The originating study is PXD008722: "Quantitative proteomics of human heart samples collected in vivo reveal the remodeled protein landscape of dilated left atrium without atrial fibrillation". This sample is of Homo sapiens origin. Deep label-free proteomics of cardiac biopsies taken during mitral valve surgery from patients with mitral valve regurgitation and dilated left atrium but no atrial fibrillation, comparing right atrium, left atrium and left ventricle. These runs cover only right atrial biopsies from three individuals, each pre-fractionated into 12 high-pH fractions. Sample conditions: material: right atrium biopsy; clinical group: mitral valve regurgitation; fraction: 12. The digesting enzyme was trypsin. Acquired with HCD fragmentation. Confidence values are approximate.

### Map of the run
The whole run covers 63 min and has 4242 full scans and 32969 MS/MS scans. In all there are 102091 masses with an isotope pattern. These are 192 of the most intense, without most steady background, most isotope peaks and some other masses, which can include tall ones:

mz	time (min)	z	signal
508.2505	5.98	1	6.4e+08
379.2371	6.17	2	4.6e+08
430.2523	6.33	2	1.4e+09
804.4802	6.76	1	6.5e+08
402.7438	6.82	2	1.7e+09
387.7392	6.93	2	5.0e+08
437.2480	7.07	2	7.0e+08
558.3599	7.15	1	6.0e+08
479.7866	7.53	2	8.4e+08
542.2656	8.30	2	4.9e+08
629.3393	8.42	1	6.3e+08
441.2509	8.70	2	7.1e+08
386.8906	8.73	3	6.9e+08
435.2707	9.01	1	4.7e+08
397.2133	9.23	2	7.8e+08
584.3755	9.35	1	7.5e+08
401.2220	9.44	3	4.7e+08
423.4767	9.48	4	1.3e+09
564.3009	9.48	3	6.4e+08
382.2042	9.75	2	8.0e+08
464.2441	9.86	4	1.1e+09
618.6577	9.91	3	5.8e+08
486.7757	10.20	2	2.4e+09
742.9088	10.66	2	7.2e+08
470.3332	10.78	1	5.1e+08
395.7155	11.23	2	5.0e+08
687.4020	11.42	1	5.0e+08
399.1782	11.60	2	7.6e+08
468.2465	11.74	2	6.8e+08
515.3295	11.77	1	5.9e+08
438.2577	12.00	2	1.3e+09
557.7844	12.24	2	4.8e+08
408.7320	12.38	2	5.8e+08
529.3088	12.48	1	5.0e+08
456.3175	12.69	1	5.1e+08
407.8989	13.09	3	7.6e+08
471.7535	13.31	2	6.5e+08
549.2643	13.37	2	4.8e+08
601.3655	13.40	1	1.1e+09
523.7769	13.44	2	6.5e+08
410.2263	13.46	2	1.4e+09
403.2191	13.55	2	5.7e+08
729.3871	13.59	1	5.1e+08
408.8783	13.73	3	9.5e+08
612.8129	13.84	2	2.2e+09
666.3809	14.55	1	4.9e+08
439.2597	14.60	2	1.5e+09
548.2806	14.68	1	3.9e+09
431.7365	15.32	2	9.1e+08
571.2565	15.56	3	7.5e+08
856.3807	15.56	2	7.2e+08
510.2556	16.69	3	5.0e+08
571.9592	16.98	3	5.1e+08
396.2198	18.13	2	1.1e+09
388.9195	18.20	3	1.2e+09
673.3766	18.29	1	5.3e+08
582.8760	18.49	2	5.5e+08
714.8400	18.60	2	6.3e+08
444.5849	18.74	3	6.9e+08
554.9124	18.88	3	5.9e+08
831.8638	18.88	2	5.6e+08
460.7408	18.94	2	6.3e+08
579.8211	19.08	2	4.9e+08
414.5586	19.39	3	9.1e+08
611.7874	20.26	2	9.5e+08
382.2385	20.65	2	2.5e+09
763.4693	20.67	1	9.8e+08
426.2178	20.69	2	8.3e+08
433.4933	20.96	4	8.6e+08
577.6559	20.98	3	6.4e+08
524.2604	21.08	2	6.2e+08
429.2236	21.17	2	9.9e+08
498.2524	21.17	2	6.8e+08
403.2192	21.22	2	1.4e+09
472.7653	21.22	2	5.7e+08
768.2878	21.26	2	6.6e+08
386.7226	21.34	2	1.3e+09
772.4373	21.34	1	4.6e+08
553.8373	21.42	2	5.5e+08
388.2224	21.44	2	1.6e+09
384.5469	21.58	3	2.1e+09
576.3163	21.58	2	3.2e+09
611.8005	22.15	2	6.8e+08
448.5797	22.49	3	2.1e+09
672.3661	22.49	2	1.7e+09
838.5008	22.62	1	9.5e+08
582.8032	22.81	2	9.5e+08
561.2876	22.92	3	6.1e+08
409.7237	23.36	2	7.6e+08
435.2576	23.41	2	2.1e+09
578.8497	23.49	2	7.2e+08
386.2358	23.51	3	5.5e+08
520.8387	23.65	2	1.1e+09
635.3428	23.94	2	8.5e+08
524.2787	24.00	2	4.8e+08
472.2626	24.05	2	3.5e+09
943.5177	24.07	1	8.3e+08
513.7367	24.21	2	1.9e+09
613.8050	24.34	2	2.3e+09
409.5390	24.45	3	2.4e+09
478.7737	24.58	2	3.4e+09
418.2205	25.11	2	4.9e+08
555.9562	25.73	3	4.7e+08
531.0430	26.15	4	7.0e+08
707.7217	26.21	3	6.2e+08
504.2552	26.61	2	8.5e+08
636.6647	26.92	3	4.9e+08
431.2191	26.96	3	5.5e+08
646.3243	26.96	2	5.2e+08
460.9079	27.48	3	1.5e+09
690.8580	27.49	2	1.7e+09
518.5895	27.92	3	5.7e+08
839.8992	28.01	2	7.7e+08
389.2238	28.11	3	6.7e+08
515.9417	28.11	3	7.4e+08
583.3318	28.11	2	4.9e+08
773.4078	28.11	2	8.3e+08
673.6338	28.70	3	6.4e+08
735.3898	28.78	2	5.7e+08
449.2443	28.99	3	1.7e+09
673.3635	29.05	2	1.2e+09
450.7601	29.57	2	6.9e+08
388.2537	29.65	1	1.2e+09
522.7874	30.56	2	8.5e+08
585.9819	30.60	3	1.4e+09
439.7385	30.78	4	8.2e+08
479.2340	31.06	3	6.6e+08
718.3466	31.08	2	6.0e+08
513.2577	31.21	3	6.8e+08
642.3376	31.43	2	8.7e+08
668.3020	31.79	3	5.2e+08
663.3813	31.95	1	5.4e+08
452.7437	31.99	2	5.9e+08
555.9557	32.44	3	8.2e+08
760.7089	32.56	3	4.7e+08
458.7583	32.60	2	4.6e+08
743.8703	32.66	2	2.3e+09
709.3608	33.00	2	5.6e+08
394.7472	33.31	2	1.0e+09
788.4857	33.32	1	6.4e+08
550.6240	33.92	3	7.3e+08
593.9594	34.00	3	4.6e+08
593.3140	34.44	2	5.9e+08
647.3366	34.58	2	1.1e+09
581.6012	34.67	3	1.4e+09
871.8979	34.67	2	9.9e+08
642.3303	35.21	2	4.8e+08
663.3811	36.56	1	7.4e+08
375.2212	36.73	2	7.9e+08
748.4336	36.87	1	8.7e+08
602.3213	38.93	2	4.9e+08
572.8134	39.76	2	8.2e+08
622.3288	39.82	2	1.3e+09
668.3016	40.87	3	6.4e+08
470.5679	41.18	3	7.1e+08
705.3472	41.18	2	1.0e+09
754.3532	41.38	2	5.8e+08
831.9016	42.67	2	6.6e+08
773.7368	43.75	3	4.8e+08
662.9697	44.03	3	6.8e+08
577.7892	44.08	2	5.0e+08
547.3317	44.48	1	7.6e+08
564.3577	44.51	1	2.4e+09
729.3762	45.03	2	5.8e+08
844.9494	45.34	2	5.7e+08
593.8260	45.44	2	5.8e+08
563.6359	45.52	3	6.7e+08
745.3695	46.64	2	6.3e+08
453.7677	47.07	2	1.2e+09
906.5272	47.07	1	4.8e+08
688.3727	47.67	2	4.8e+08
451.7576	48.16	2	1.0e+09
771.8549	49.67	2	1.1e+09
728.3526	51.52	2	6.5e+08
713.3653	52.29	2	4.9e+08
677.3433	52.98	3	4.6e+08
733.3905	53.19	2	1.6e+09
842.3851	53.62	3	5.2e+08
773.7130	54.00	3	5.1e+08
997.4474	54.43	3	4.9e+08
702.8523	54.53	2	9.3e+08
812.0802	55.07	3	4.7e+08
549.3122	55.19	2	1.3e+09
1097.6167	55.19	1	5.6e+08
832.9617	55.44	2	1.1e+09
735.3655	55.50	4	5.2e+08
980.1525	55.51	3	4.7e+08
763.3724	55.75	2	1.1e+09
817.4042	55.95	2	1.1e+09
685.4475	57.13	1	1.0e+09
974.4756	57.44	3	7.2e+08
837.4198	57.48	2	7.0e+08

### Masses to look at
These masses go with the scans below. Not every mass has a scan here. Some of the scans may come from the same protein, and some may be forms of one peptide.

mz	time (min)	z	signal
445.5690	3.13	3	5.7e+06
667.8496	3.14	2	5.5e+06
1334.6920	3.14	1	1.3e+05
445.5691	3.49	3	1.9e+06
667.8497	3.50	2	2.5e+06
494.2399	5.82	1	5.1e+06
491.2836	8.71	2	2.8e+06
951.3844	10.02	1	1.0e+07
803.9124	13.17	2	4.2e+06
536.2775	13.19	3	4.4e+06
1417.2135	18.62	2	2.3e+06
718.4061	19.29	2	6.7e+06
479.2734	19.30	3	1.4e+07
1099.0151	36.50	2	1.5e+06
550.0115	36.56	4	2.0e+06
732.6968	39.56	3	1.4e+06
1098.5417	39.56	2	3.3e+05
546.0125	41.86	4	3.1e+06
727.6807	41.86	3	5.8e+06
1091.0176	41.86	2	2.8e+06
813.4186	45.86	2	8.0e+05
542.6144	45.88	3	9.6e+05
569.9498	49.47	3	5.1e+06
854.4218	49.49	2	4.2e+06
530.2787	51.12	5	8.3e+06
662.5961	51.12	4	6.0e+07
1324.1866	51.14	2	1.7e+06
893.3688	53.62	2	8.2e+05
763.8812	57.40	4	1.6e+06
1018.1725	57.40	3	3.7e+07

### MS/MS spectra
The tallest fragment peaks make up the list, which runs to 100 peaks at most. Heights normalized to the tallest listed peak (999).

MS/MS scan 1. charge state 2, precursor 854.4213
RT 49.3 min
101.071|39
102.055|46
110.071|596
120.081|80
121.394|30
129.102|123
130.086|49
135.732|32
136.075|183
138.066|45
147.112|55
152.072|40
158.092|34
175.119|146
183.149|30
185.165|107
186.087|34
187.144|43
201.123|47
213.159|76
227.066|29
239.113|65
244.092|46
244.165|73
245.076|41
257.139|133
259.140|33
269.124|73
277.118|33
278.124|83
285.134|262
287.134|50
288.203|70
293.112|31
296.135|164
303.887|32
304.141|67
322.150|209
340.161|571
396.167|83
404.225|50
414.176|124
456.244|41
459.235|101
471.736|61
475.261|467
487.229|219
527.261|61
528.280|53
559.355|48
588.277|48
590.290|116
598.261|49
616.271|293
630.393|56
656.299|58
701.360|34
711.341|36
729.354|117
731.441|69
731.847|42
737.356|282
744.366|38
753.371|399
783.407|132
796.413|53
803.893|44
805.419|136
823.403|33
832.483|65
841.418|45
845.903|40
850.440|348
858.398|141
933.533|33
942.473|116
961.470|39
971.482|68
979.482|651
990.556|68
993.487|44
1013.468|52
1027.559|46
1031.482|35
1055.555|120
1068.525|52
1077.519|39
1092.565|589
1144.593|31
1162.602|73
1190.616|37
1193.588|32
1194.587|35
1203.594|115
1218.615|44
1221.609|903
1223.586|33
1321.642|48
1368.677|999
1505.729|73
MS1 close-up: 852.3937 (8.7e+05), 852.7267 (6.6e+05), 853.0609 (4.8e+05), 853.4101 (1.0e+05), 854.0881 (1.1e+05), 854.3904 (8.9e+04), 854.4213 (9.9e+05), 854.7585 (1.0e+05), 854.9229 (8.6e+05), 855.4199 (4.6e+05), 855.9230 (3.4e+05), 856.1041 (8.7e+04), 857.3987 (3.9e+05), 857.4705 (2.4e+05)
Possible peptides: {"TTHFEIEIFDAQTR": 0.99}
Labelled peaks:
  1368.677 y11
  1221.609 y10
  979.482 y8
  110.071 imm H
  1092.565 y9
  340.161 b3
  475.261 y4
  753.371 y12 2+
  850.440 y7
  616.271 b5
  737.356 y6
  285.134 int. HF
  487.229 b4
  322.150 b3-H2O
  175.119 y1
  858.398 b7
  257.139 int. HF-CO
  414.176 int. HFE
  729.354 b6
  590.290 y5
  1203.594 y10-H2O
  459.235 a4
  396.167 int. HFE-H2O
  120.081 imm F
  1505.729 y12
  971.482 b8
  239.113 int. TH
  527.261 int. HFEI
  404.225 y3
  598.261 b5-H2O
  588.277 a5
  102.055 imm E
  803.893 y13 2+
  845.903 p-NH3 2+
  101.071 imm Q
  961.470 y8-H2O
  744.366 y12-H2O 2+
  711.341 b6-H2O
  701.360 a6
  158.092 y1-NH3
  277.118 int. FE
  259.140 y2-NH3

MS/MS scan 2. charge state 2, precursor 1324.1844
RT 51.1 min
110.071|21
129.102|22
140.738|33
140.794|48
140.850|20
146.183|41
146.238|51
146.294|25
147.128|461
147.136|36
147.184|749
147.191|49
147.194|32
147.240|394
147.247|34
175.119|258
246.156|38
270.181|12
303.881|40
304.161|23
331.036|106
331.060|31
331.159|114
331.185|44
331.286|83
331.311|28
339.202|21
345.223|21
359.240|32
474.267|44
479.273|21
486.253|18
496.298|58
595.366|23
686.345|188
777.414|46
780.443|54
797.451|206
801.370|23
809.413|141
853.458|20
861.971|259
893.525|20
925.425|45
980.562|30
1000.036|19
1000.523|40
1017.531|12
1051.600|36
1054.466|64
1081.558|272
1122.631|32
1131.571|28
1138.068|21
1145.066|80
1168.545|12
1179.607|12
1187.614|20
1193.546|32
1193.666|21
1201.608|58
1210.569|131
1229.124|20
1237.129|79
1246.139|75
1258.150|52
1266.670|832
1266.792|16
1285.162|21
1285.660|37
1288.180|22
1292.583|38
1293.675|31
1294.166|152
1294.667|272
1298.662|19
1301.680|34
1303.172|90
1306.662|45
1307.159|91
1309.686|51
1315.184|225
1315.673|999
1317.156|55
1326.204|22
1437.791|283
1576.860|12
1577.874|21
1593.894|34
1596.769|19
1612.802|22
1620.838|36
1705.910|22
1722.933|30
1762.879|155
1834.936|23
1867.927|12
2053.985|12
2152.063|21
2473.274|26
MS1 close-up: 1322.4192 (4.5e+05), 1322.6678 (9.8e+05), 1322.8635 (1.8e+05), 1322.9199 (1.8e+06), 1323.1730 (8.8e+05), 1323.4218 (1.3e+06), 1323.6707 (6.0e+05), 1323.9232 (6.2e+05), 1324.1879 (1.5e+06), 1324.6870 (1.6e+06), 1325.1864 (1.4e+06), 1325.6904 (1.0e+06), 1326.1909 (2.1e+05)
Possible peptides: {"DKLEYFEERPFAAASIGQVHLAR": 0.99}
Labelled peaks:
  1315.673 p-NH3 2+
  1266.670 y22 2+
  1437.791 y14
  1081.558 y19 2+
  861.971 y16 2+
  175.119 y1
  1315.184 p-H2O 2+
  797.451 y15 2+
  1210.569 b9
  1145.066 b20 2+
  1237.129 b22 2+
  1054.466 b8
  496.298 y4
  1201.608 b21 2+
  780.443 y7
  1258.150 y22-NH3 2+
  925.425 b7
  246.156 y2
  1051.600 y10
  1593.894 y15
  1122.631 y11
  1193.546 b9-NH3
  359.240 y3
  1722.933 y16
  980.562 y9
  595.366 y5
  1834.936 y17-NH3
  1705.910 y16-NH3
  110.071 imm H
  479.273 y4-NH3
  2152.063 b19
  1577.874 y15-NH3 M+1
  1193.666 y12
  339.202 b3-H2O
  893.525 y8
  853.458 y16-NH3 2+
  1000.036 y18 2+
  1596.769 b13
  486.253 b4
  1576.860 y15-NH3
  1867.927 b16

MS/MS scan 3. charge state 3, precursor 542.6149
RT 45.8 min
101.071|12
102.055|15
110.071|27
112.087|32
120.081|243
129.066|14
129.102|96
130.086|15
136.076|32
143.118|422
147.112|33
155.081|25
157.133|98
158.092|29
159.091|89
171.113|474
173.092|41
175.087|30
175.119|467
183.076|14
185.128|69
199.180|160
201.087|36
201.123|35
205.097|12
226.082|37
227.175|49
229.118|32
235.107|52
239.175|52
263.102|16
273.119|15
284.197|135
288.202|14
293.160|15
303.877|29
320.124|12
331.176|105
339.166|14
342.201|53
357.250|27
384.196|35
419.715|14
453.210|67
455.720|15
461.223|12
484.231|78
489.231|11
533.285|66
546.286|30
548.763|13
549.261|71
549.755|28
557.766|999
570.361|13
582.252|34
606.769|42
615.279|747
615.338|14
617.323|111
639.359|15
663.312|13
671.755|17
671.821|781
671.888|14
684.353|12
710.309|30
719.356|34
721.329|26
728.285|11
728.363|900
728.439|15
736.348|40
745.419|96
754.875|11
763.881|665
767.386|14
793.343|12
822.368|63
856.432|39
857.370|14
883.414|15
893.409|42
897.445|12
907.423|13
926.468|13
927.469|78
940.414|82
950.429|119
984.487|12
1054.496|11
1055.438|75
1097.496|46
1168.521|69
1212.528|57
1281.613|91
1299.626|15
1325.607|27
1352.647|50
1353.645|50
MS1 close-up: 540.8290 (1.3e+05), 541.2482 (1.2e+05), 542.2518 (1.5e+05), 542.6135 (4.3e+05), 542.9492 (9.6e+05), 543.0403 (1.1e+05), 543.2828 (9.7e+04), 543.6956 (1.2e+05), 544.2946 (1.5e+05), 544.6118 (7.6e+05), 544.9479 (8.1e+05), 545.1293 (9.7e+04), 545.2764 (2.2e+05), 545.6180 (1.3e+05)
Possible peptides: {"VALLDFGATREYDR": 0.99}
Labelled peaks:
  557.766 y9 2+
  728.363 y12 2+
  671.821 y11 2+
  615.279 y10 2+
  763.881 y13 2+
  171.113 b2
  175.119 y1
  143.118 a2
  120.081 imm F
  199.180 int. LL-CO
  284.197 b3
  950.429 y8-NH3
  157.133 int. AL-CO
  484.231 y8 2+
  185.128 int. AL
  453.210 y3
  822.368 y6-NH3
  1212.528 y10-NH3
  342.201 int. LLD
  235.107 int. DF-CO
  227.175 int. LL
  1097.496 y9-NH3
  893.409 y7-NH3
  606.769 y10-NH3 2+
  173.092 int. AT
  201.123 int. LD-CO
  719.356 y12-H2O 2+
  582.252 y4
  136.076 imm Y
  229.118 int. LD
  112.087 imm R-NH3
  158.092 y1-NH3
  1325.607 y11-NH3
  721.329 y5-NH3
  155.081 int. AT-H2O
  263.102 int. DF
  102.055 imm E
  455.720 y7 2+
  273.119 y2-NH3
  129.066 int. GA
  663.312 y11-NH3 2+
  548.763 y9-H2O 2+
  205.097 int. FG
  101.071 int. GA-CO
  320.124 int. DFG
  754.875 y13-H2O 2+

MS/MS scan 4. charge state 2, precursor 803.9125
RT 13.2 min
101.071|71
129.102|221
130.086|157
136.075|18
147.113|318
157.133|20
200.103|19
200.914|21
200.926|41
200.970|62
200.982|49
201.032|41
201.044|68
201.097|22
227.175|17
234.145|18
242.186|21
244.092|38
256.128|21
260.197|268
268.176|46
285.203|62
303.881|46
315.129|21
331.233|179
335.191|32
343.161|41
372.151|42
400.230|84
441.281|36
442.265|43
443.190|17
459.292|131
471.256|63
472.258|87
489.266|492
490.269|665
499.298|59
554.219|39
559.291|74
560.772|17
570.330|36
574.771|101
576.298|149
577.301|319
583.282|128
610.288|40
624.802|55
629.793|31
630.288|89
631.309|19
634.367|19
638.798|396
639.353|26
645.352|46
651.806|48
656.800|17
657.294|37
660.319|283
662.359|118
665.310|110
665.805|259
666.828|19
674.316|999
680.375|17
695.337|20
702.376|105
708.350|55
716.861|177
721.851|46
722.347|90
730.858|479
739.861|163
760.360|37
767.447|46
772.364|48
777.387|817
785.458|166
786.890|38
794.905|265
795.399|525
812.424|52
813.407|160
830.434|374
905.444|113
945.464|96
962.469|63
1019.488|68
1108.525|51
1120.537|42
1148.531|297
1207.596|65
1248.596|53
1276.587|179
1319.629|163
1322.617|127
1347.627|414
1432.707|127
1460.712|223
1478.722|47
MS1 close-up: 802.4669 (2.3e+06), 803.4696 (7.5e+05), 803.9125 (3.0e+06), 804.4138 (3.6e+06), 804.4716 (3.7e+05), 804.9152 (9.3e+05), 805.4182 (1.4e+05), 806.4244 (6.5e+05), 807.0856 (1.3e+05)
Possible peptides: {"KRDVYDQGGEQAIK": 0.99}
Labelled peaks:
  674.316 b12 2+
  777.387 b6
  795.399 p-NH3 2+
  730.858 b13 2+
  1347.627 b12
  638.798 b11 2+
  830.434 y8
  147.113 y1
  1148.531 b10
  260.197 y2
  794.905 p-H2O 2+
  665.805 b12-NH3 2+
  1460.712 b13
  129.102 y1-H2O
  1276.587 b11
  331.233 y3
  739.861 y13 2+
  1319.629 a12
  813.407 y8-NH3
  130.086 y1-NH3
  459.292 y4
  1432.707 a13
  1322.617 y12
  662.359 b5
  905.444 b7
  665.310 b12-H2O 2+
  702.376 y7
  574.771 b10 2+
  945.464 y9
  722.347 b13-NH3 2+
  630.288 b11-NH3 2+
  400.230 b3
  101.071 imm Q
  1019.488 b9
  1207.596 y11
  962.469 b8
  285.203 b2
  499.298 b4
  1248.596 a11
  812.424 y8-H2O
  1108.525 y10
  1478.722 y13
  721.851 b13-H2O 2+
  268.176 b2-NH3
  645.352 y6
  442.265 y4-NH3
  1120.537 a10
  372.151 int. QGGE
  244.092 int. DQ
  760.360 b6-NH3
  441.281 y4-H2O
  629.793 b11-H2O 2+
  242.186 y2-H2O
  315.129 int. GEQ
  200.103 int. QA
  634.367 a5
  136.075 imm Y

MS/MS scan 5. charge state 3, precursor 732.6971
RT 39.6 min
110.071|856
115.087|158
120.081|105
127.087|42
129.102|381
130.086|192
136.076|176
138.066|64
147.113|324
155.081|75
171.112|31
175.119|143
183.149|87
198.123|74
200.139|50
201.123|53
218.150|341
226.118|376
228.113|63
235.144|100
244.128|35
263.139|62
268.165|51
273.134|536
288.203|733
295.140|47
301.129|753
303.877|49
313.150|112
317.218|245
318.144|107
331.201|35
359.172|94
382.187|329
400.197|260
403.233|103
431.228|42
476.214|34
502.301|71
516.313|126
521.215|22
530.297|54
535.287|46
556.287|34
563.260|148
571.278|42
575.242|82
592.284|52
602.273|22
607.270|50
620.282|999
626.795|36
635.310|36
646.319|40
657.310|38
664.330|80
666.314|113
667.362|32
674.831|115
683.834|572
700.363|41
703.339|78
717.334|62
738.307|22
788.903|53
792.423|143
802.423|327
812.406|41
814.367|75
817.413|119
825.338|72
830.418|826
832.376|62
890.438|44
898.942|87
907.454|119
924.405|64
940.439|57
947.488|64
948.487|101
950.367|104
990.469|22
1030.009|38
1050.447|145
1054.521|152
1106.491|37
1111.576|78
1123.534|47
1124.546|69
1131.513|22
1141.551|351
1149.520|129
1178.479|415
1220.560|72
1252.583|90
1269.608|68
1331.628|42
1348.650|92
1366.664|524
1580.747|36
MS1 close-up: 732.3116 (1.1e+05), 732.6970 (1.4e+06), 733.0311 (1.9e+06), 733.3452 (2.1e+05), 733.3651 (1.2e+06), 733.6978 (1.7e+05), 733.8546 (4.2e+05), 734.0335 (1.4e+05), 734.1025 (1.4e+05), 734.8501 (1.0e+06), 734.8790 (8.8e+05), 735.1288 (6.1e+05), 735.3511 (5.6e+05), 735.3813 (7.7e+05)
Possible peptides: {"HYVYGPLPQSFDKEW(diox)VAK": 0.90}
Labelled peaks:
  620.282 b5
  110.071 imm H
  830.418 b7
  301.129 b2
  683.834 y11 2+
  273.134 a2
  1366.664 y11
  129.102 y1-H2O
  226.118 int. PQ
  1141.551 y9
  218.150 y2
  382.187 b3-H2O
  802.423 a7
  147.113 y1
  400.197 b3
  317.218 y3
  130.086 y1-NH3
  136.076 imm Y
  1054.521 y8
  563.260 b4
  792.423 y6
  817.413 y14 2+
  907.454 y7
  674.831 y11-H2O 2+
  313.150 int. PQS
  318.144 int. W(diox)V
  120.081 imm F
  948.487 y16 2+
  235.144 int. YV-CO
  359.172 b6 2+
  1348.650 y11-H2O
  1252.583 y10-NH3
  898.942 y15 2+
  575.242 int. PQSFD
  664.330 y5
  703.339 int. PQSFDK
  155.081 int. GP
  198.123 int. PQ-CO
  1124.546 b10-H2O
  1269.608 y10
  263.139 int. YV
  717.334 b6
  940.439 b15 2+
  788.903 y13 2+
  201.123 y2-NH3
  592.284 a5
  268.165 int. GPL
  200.139 y2-H2O
  295.140 int. PQS-H2O
  1123.534 y9-H2O
  535.287 y4
  127.087 int. GP-CO
  431.228 int. YGPL
  571.278 y9 2+
  812.406 b7-H2O
  646.319 y5-H2O
  1030.009 y17 2+
  626.795 y10-NH3 2+
  635.310 y10 2+
  244.128 int. DK
  476.214 int. KEW(diox)
  171.112 int. VA
  602.273 b5-H2O

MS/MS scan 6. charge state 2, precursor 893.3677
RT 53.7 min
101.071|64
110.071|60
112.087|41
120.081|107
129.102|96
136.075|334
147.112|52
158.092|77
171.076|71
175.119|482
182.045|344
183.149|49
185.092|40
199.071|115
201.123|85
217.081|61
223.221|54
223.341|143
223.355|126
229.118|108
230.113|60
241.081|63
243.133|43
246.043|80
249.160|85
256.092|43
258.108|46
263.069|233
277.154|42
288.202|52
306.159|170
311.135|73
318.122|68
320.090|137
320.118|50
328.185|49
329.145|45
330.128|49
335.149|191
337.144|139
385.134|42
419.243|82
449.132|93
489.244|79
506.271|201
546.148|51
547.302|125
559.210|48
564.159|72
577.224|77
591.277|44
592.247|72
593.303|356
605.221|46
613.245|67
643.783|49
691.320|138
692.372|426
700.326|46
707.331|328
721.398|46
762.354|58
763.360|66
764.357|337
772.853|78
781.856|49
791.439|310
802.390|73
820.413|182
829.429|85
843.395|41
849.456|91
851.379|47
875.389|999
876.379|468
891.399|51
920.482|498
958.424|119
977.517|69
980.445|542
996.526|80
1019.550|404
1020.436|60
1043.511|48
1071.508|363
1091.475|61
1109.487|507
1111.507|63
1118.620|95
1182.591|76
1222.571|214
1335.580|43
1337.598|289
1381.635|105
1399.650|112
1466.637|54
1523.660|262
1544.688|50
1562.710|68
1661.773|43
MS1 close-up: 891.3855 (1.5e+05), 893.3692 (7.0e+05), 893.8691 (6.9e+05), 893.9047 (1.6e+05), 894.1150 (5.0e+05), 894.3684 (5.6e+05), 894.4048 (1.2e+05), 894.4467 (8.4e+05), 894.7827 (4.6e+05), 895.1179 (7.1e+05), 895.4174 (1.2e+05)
Possible peptides: {"DM(ox)GEDLEC(cam)LC(cam)QIMR": 0.99}
Labelled peaks:
  980.445 y7
  1109.487 y8
  175.119 y1
  707.331 y5
  1337.598 y10
  1523.660 y12
  263.069 b2
  1222.571 y9
  820.413 y6
  306.159 y2
  320.090 b3
  547.302 y4
  199.071 b2-CH4SO
  449.132 b4
  419.243 y3
  158.092 y1-NH3
  564.159 b5
  613.245 b6-CH4SO
  101.071 imm Q
  1091.475 y8-H2O
  1466.637 y11
  546.148 b5-H2O
  256.092 b3-CH4SO
  385.134 b4-CH4SO
  112.087 imm R-NH3

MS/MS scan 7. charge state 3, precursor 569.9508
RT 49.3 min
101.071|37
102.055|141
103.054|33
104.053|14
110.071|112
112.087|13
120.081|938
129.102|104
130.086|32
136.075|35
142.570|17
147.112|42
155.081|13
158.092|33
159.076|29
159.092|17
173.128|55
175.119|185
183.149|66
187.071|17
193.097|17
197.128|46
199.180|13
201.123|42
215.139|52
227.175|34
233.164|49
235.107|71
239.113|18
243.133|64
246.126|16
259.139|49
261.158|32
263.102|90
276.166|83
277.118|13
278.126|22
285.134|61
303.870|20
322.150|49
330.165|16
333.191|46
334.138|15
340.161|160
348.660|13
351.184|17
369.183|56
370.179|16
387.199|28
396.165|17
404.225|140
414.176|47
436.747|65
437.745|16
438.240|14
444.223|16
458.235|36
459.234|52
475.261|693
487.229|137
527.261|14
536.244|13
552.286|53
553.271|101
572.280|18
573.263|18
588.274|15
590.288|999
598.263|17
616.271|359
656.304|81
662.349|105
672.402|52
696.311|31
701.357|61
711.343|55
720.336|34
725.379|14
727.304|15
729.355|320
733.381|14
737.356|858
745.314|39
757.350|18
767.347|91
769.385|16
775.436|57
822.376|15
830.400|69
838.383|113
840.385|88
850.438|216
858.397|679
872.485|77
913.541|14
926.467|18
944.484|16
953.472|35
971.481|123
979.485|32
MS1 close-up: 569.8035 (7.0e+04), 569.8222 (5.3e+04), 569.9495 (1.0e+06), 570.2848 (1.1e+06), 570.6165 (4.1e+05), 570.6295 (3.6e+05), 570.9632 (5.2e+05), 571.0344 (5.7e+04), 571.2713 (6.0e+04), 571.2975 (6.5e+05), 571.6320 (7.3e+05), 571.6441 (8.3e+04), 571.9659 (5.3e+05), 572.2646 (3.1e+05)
Same neutral mass as scan 1, in a different charge state and at about the same time. Shared peaks include scan 1's b8, y1, y3, y4, y5, y6, y7 and y8.
Possible peptides: {"TTHFEIEIFDAQTR": 0.99}
Labelled peaks:
  590.288 y5
  120.081 imm F
  737.356 y6
  475.261 y4
  858.397 b7
  616.271 b5
  729.355 b6
  850.438 y7
  175.119 y1
  340.161 b3
  102.055 imm E
  404.225 y3
  487.229 b4
  971.481 b8
  110.071 imm H
  263.102 int. FD
  840.385 b7-H2O
  276.166 y2
  235.107 int. FD-CO
  830.400 a7
  243.133 int. EI
  285.134 int. HF
  701.357 a6
  369.183 y6 2+
  711.343 b6-H2O
  459.234 a4
  215.139 int. EI-CO
  233.164 int. IF-CO
  322.150 b3-H2O
  259.139 y2-NH3
  414.176 int. HFE
  101.071 imm Q
  458.235 y4-NH3
  953.472 b8-H2O
  720.336 y6-NH3
  158.092 y1-NH3
  261.158 int. IF
  979.485 y8
  159.076 int. DA-CO
  387.199 y3-NH3
  572.280 y5-H2O
  239.113 int. TH
  573.263 y5-NH3
  598.263 b5-H2O
  396.165 int. HFE-H2O
  187.071 int. DA
  334.138 int. FDA
  588.274 a5
  527.261 int. HFEI
  277.118 int. FE
  112.087 imm R-NH3
Another precursor seems to contribute: C(cam)LIHDGAAPISLEWK (3+, m/z 570.63): y1 147.112, y2 333.191, y5 662.349, b6 696.311, b7 767.347, y6 775.436, b8 838.383, y7 872.485

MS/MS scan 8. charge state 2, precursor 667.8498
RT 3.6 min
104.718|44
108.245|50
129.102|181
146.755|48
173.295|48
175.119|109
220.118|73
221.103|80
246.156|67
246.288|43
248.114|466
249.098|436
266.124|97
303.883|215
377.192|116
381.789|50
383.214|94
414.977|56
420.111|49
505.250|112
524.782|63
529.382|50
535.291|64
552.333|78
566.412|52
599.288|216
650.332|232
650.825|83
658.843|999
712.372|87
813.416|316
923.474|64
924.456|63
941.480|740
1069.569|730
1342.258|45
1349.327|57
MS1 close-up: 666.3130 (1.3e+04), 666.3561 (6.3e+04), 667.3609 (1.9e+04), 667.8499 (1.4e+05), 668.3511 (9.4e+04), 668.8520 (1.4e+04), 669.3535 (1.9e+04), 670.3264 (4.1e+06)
Possible peptides: {"QHKQTLSEHAR": 0.99}
Labelled peaks:
  658.843 p-H2O 2+
  941.480 y8
  1069.569 y9
  248.114 b2-H2O
  249.098 b2-NH3
  813.416 y7
  599.288 y5
  377.192 b3-NH3
  505.250 b4-NH3
  175.119 y1
  266.124 b2
  383.214 y3
  712.372 y6
  246.156 y2
  923.474 y8-H2O
  535.291 y9 2+
  924.456 y8-NH3

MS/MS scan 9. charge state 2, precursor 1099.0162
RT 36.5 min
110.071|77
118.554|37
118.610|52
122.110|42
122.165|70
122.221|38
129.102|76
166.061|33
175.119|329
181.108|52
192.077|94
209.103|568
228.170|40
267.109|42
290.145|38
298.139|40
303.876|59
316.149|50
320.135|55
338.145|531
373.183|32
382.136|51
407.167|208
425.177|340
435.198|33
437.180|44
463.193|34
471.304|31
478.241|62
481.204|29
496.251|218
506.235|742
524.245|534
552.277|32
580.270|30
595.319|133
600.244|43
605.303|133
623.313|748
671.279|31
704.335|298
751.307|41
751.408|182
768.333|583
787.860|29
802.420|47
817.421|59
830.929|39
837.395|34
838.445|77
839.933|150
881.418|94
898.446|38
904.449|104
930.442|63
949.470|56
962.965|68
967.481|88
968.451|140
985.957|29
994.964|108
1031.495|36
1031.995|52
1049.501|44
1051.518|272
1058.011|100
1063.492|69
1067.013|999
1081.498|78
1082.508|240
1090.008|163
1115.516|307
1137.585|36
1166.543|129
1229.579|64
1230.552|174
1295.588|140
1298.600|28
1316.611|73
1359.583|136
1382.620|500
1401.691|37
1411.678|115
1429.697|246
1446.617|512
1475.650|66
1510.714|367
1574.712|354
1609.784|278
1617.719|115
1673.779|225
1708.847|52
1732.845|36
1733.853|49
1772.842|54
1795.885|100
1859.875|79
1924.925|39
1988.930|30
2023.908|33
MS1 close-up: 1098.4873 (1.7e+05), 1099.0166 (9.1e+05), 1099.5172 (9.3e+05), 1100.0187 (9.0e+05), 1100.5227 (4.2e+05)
Possible peptides: {"AHESVVKSEDFSLPAYM(ox)DR": 0.99}
Labelled peaks:
  1067.013 p-CH4SO 2+
  623.313 b6
  506.235 b5-H2O
  768.333 y6
  209.103 b2
  524.245 b5
  338.145 b3
  1446.617 y12
  1382.620 y12-CH4SO
  1510.714 y13-CH4SO
  1574.712 y13
  425.177 b4
  175.119 y1
  1115.516 y9
  704.335 y6-CH4SO
  1609.784 y14-CH4SO
  1051.518 y9-CH4SO
  1429.697 b13
  1082.508 b10
  1673.779 y14
  496.251 a5
  407.167 b4-H2O
  751.408 b7
  1230.552 y10
  1090.008 p-H2O 2+
  1295.588 y11-CH4SO
  968.451 y8
  1359.583 y11
  595.319 a6
  605.303 b6-H2O
  1166.543 y10-CH4SO
  1411.678 b13-H2O
  994.964 y17 2+
  904.449 y8-CH4SO
  1795.885 y16-CH4SO
  881.418 y7
  967.481 b9
  1859.875 y16
  110.071 imm H
  838.445 b8
  1316.611 b12
  1063.492 y18 2+
  962.965 y17-CH4SO 2+
  1229.579 b11
  930.442 y16 2+
  817.421 y7-CH4SO
  949.470 b9-H2O
  320.135 b3-H2O
  1772.842 y15
  181.108 a2
  1031.995 y18-CH4SO 2+ M+1
  1708.847 y15-CH4SO
  316.149 int. ESV
  437.180 y3
  600.244 y4
  267.109 int. HE
  751.307 y6-NH3
  298.139 int. ESV-H2O
  228.170 int. VK
  1924.925 y17-CH4SO
  898.446 y16-CH4SO 2+
  290.145 y2
  1401.691 a13
  1031.495 y18-CH4SO 2+
  837.395 y14 2+
  373.183 y3-CH4SO
  671.279 y5
  1988.930 y17
  985.957 y17-H2O 2+
  787.860 y13 2+
  1298.600 b12-H2O

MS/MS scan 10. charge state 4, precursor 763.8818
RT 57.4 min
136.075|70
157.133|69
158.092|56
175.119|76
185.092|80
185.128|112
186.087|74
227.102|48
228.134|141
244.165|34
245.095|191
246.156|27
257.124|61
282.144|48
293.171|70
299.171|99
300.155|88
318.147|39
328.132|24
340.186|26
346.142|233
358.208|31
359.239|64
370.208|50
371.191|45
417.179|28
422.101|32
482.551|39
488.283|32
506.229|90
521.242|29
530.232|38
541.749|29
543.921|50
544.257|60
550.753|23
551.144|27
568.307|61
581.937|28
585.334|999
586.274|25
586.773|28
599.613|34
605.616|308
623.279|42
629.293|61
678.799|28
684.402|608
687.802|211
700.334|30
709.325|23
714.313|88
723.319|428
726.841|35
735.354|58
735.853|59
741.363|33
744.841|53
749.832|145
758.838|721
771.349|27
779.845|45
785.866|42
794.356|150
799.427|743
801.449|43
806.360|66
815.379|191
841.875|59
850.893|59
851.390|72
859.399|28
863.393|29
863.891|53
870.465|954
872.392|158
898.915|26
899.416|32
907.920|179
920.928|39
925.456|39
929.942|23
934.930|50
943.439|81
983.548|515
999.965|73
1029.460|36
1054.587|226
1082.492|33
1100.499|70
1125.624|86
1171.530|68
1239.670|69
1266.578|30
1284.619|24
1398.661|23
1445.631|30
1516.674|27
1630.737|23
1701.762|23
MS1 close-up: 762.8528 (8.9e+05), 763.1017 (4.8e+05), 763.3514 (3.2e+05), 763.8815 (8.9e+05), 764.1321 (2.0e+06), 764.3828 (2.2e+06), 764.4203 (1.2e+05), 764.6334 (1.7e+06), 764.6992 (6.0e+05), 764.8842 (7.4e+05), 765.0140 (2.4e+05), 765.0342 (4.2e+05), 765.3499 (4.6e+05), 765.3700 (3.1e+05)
Possible peptides: {"(ac)-AAPM(ox)TPAARPEDYEAALNAALADVPELAR": 0.99}
Labelled peaks:
  585.334 y5
  870.465 y8
  799.427 y7
  684.402 y6
  983.548 y9
  346.142 int. PM(ox)T
  1054.587 y10
  245.095 int. PM(ox)
  228.134 int. LN
  185.128 int. AL
  299.171 int. ALN
  300.155 int. LAD
  1125.624 y11
  185.092 b2
  175.119 y1
  186.087 int. NA
  999.965 b19 2+
  136.075 imm Y
  293.171 y5 2+
  1239.670 y12
  157.133 int. AL-CO
  806.360 b15-H2O 2+
  359.239 y3
  568.307 y5-NH3
  257.124 int. NAA
  841.875 b16-H2O 2+
  158.092 y1-NH3
  370.208 int. AALN
  282.144 b3
  227.102 int. PE
  371.191 int. ALAD
  779.845 b14 2+
  925.456 b9
  530.232 b5
  488.283 y4
  899.416 b17-NH3 2+ M+1
  1266.578 b12
  417.179 int. APM(ox)T
  246.156 y2
  340.186 int. PEL
  898.915 b17-NH3 2+
  328.132 int. PM(ox)T-H2O

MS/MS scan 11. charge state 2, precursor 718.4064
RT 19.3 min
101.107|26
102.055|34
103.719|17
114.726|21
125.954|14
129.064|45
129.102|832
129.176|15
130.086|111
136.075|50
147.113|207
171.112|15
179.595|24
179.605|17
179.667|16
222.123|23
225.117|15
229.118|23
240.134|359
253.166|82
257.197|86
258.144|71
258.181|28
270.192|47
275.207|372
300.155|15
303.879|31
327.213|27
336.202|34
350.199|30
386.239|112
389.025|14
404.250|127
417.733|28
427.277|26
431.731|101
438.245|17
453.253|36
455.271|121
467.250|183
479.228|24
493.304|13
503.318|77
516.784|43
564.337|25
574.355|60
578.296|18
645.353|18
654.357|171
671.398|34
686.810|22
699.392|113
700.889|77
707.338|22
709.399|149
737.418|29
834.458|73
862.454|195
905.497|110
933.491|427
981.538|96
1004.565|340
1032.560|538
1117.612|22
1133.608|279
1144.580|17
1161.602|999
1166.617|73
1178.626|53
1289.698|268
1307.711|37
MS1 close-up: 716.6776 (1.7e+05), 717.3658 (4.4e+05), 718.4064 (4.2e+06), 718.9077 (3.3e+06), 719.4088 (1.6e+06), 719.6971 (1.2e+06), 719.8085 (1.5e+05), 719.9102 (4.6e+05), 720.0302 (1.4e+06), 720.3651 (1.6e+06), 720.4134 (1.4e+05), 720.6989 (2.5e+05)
Possible peptides: {"LRGQPFYAVEKK": 0.99}
Labelled peaks:
  1161.602 b10
  129.102 y1-H2O
  1032.560 b9
  933.491 b8
  275.207 y2
  240.134 int. EK-H2O
  1004.565 a9
  1133.608 a10
  1289.698 b11
  147.113 y1
  862.454 b7
  467.250 b8 2+
  709.399 p-H2O 2+
  404.250 y3
  455.271 b4
  699.392 b6
  386.239 y3-H2O
  130.086 y1-NH3
  905.497 a8
  431.731 b7 2+
  981.538 y8
  257.197 y2-H2O
  253.166 b2-NH3
  503.318 y4
  1166.617 y10
  834.458 a7
  258.144 int. EK
  574.355 y5
  136.075 imm Y
  270.192 b2
  516.784 b9 2+
  102.055 imm E
  671.398 a6
  350.199 b6 2+
  737.418 y6
  258.181 y2-NH3
  327.213 b3
  427.277 a4
  101.107 imm K
  479.228 int. PFYA
  229.118 int. VE
  707.338 int. PFYAVE
  645.353 b11 2+
  578.296 int. PFYAV
  438.245 b4-NH3
  1144.580 b10-NH3
  300.155 int. AVE
  171.112 int. AV

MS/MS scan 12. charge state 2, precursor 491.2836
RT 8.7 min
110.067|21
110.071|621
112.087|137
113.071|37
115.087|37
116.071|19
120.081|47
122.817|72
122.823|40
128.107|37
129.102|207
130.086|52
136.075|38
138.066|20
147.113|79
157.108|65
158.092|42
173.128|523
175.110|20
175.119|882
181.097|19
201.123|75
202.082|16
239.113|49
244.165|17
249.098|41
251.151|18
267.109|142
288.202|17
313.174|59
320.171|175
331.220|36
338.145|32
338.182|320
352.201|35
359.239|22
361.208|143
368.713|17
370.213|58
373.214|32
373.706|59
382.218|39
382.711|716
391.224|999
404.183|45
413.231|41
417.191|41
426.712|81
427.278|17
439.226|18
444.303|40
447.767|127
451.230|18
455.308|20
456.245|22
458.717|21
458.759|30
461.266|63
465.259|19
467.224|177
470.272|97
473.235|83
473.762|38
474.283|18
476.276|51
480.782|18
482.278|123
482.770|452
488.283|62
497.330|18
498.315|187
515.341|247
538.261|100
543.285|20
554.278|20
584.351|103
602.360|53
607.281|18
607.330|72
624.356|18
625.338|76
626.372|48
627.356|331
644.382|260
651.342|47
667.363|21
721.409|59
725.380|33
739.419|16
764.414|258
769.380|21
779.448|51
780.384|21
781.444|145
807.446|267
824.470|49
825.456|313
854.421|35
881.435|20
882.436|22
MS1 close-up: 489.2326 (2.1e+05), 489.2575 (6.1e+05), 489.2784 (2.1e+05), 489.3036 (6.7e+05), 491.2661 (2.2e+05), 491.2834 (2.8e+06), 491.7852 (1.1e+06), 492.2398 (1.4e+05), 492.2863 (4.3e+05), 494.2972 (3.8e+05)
Possible peptides: {"SIHEALRR": 0.99}
Labelled peaks:
  391.224 y6 2+
  175.119 y1
  382.711 y6-NH3 2+
  110.071 imm H
  173.128 a2
  482.770 p-NH3 2+
  627.356 y5-NH3
  338.182 b3
  807.446 b7
  644.382 y5
  764.414 y6-NH3
  515.341 y4
  498.315 y4-NH3
  467.224 b4
  320.171 b3-H2O
  781.444 y6
  267.109 int. HE
  112.087 imm R-NH3
  447.767 y7 2+
  482.278 p-H2O 2+
  538.261 b5
  470.272 int. EALR
  201.123 b2
  157.108 y1-H2O
  779.448 a7
  239.113 int. HE-CO
  626.372 y5-H2O
  651.342 b6
  158.092 y1-NH3
  249.098 int. HE-H2O
  444.303 y3
  382.218 y6-H2O 2+
  331.220 y2
  338.145 int. HEA
  251.151 int. IH
  497.330 y4-H2O
  439.226 a4
  451.230 int. IHEA
  427.278 y3-NH3

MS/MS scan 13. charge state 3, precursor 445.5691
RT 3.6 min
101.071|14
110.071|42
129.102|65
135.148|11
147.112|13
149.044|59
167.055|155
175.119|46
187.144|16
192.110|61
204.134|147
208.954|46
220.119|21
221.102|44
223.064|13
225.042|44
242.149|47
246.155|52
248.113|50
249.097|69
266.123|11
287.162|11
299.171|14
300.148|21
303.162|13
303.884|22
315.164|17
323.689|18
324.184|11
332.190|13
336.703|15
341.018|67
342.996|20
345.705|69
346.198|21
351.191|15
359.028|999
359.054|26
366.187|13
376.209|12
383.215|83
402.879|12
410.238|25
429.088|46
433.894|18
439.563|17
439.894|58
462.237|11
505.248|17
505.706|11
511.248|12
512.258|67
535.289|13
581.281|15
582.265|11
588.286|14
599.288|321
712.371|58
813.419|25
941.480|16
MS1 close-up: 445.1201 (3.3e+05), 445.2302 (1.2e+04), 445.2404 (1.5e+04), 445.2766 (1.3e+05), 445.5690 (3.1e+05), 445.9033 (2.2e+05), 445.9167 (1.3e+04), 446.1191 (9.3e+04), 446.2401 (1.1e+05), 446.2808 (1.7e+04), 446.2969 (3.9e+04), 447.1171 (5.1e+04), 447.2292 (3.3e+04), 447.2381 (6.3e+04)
The same neutral mass as scan 8, in a different charge state and at about the same time. Shared peaks include scan 8's y1, y2, y3, y5, y6, y7, y8 and y9 2+.
Possible peptides: {"QHKQTLSEHAR": 0.99}
Labelled peaks:
  599.288 y5
  383.215 y3
  249.097 b2-NH3
  512.258 y4
  192.110 y3 2+
  712.371 y6
  439.894 p-NH3 3+
  246.155 y2
  248.113 b2-H2O
  175.119 y1
  110.071 imm H
  813.419 y7
  300.148 y5 2+
  439.563 p-H2O 3+
  505.248 b4-NH3
  941.480 y8
  581.281 y5-H2O
  101.071 a1
  303.162 b5-H2O 2+
  366.187 y3-NH3
  535.289 y9 2+
  402.879 y10 3+
  376.209 b3-H2O
  462.237 y8-H2O 2+
  582.265 y5-NH3
  266.123 b2

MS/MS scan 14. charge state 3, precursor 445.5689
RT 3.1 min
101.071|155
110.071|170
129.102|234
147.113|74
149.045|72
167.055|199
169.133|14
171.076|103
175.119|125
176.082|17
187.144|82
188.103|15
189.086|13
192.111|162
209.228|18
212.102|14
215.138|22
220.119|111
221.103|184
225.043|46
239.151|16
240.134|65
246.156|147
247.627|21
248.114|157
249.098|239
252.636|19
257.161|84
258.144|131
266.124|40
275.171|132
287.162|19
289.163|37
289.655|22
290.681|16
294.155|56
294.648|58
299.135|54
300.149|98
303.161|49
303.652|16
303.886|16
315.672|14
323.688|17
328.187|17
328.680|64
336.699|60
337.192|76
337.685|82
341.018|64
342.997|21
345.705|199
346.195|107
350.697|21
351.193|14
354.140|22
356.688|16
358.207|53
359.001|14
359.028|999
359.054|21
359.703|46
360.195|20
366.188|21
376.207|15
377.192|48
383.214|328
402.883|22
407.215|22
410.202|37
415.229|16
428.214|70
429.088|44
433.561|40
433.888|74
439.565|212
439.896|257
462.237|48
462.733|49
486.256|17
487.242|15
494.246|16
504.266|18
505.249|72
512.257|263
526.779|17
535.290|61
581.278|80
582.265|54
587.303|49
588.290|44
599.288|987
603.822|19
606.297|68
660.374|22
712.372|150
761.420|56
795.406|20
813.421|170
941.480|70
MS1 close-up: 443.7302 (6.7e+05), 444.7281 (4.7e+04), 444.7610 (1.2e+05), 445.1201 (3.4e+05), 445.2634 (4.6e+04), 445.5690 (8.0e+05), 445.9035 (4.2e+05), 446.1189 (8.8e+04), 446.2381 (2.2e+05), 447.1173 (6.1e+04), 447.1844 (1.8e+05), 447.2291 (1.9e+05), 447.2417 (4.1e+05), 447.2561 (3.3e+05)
The same neutral mass as scan 8, at another charge. The peaks in common include that scan's y1, y2, y3, y5, y6, y7, y8 and y9 2+.
Possible peptides: {"QHKQTLSEHAR": 0.99}
Labelled peaks:
  599.288 y5
  383.214 y3
  512.257 y4
  439.896 p-NH3 3+
  249.098 b2-NH3
  439.565 p-H2O 3+
  813.421 y7
  110.071 imm H
  192.111 y3 2+
  248.114 b2-H2O
  101.071 a1
  712.372 y6
  246.156 y2
  175.119 y1
  300.149 y5 2+
  257.161 int. KQ
  187.144 int. TL-CO
  581.278 y5-H2O
  505.249 b4-NH3
  941.480 y8
  606.297 b5-NH3
  535.290 y9 2+
  582.265 y5-NH3
  358.207 int. KQT
  303.161 b5-H2O 2+
  462.733 y8-NH3 2+
  377.192 b3-NH3
  462.237 y8-H2O 2+
  359.703 b6-H2O 2+
  266.124 b2
  407.215 y7 2+
  215.138 int. TL
  354.140 int. SEH
  402.883 y10 3+
  366.188 y3-NH3
  247.627 y4-H2O 2+
  360.195 b6-NH3 2+
  795.406 y7-H2O
  252.636 b4-H2O 2+
  603.822 y10 2+
  504.266 b4-H2O
  526.779 y9-NH3 2+
  356.688 y6 2+
  303.652 b5-NH3 2+
  494.246 y4-H2O
  376.207 b3-H2O

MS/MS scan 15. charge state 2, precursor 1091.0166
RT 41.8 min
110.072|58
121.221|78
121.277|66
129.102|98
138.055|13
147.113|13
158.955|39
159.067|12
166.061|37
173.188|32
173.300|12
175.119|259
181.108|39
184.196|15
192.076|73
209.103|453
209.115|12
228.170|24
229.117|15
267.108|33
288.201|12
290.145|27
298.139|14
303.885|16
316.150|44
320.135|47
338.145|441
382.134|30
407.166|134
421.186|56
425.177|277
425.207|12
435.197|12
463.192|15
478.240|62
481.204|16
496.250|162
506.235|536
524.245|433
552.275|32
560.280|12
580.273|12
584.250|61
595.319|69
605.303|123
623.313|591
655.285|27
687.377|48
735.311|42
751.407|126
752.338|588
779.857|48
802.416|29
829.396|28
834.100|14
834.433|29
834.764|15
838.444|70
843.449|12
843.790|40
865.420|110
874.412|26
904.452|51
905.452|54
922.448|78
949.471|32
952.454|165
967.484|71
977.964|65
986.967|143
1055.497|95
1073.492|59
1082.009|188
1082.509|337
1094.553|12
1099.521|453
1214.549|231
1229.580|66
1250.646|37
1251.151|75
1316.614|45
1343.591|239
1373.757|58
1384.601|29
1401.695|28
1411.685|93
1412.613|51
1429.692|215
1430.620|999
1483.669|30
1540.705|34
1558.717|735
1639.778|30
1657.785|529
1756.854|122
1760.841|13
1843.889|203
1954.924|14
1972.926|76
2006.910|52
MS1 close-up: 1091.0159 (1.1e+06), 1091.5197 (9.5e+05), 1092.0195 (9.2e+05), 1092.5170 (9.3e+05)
Against scan 9, this peptide measures about 16.00 Da lighter. The peaks in common include that scan's b8, b9, b10, b11, b12, b13, y1 and y2. Shifted by that mass: that scan's y3 to 421.186, y4 to 584.250, y5 to 655.285, y6 to 752.338, y7 to 865.420.
Possible peptides: {"AHESVVKSEDFSLPAYMDR": 0.99}
Labelled peaks:
  1430.620 y12
  1558.717 y13
  623.313 b6
  752.338 y6
  506.235 b5-H2O
  1657.785 y14
  209.103 b2
  1099.521 y9
  338.145 b3
  524.245 b5
  1082.509 b10
  425.177 b4
  175.119 y1
  1343.591 y11
  1214.549 y10
  1429.692 b13
  1843.889 y16
  1082.009 p-H2O 2+
  952.454 y8
  496.250 a5
  986.967 y17 2+
  407.166 b4-H2O
  751.407 b7
  605.303 b6-H2O
  1756.854 y15
  865.420 y7
  1055.497 y18 2+
  1411.685 b13-H2O
  922.448 y16 2+
  1972.926 y17
  967.484 b9
  838.444 b8
  595.319 a6
  1229.580 b11
  977.964 y17-H2O 2+
  584.250 y4
  110.072 imm H
  421.186 y3
  2006.910 b18
  1412.613 y12-H2O
  779.857 y13 2+
  320.135 b3-H2O
  1316.614 b12
  316.150 int. ESV
  735.311 y6-NH3
  181.108 a2
  1540.705 y13-H2O
  267.108 int. HE
  949.471 b9-H2O
  1639.778 y14-H2O
  1401.695 a13
  829.396 y14 2+
  290.145 y2
  655.285 y5
  228.170 int. VK
  1954.924 y17-H2O
  298.139 int. ESV-H2O
  1760.841 b16

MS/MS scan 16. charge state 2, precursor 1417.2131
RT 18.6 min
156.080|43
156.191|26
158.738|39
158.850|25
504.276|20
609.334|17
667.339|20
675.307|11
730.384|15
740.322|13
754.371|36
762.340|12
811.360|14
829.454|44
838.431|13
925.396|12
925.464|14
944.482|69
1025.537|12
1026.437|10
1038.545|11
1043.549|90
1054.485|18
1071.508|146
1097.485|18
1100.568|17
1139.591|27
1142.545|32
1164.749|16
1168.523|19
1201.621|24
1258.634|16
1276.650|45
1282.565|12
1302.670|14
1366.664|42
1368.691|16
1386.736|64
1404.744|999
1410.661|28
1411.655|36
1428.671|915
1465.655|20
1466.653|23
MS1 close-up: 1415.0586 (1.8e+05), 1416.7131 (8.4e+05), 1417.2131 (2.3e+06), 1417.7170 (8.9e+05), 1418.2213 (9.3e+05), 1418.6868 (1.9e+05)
Possible peptides: no confident match

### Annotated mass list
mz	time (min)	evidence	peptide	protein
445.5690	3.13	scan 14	QHKQTLSEHAR	COQ8A
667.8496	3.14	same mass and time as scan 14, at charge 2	QHKQTLSEHAR	COQ8A
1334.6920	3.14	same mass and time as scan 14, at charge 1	QHKQTLSEHAR	COQ8A
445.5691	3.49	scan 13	QHKQTLSEHAR	COQ8A
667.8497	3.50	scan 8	QHKQTLSEHAR	COQ8A
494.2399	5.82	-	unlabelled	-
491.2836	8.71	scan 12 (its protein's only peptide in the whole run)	SIHEALRR	JMY (rests on one peptide)
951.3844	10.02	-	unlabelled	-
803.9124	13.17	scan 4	KRDVYDQGGEQAIK	DNAJA4
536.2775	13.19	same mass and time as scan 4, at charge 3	KRDVYDQGGEQAIK	DNAJA4
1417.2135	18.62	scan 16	unlabelled	-
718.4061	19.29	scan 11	LRGQPFYAVEKK	LPP
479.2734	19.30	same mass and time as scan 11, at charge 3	LRGQPFYAVEKK	LPP
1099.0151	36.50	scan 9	AHESVVKSEDFSLPAYM(ox)DR	COX4I1
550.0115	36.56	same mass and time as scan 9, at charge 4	AHESVVKSEDFSLPAYM(ox)DR	COX4I1
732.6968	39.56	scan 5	HYVYGPLPQSFDKEW(diox)VAK	COX4I1
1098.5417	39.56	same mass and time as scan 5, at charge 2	HYVYGPLPQSFDKEW(diox)VAK	COX4I1
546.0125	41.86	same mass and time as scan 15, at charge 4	AHESVVKSEDFSLPAYMDR	COX4I1
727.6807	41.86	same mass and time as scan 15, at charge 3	AHESVVKSEDFSLPAYMDR	COX4I1
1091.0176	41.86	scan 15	AHESVVKSEDFSLPAYMDR	COX4I1
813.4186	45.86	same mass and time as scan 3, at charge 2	VALLDFGATREYDR	COQ8A
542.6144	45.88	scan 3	VALLDFGATREYDR	COQ8A
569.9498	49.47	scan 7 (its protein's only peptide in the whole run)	TTHFEIEIFDAQTR	TECRL (rests on one peptide)
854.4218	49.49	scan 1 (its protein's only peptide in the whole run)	TTHFEIEIFDAQTR	TECRL (rests on one peptide)
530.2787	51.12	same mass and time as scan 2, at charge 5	DKLEYFEERPFAAASIGQVHLAR	COQ8A
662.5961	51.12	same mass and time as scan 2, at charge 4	DKLEYFEERPFAAASIGQVHLAR	COQ8A
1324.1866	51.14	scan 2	DKLEYFEERPFAAASIGQVHLAR	COQ8A
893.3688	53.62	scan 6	DM(ox)GEDLEC(cam)LC(cam)QIMR	EIF4G2
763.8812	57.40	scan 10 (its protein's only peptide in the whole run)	(ac)-AAPM(ox)TPAARPEDYEAALNAALADVPELAR	GBE1 (rests on one peptide)
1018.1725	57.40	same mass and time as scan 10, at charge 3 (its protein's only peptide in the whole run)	(ac)-AAPM(ox)TPAARPEDYEAALNAALADVPELAR	GBE1 (rests on one peptide)

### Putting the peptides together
- Scans 2, 3, 8, 13 and 14: 3 peptides of Atypical kinase COQ8A, mitochondrial (COQ8A, Q8NI60). These scans cover residues 192-202, 326-348 and 503-516 of its 647 residues.
- Scans 5, 9 and 15: 2 peptides of Cytochrome c oxidase subunit 4 isoform 1, mitochondrial (COX4I1, P13073). These scans cover residues 23-41 and 123-140 of its 169 residues.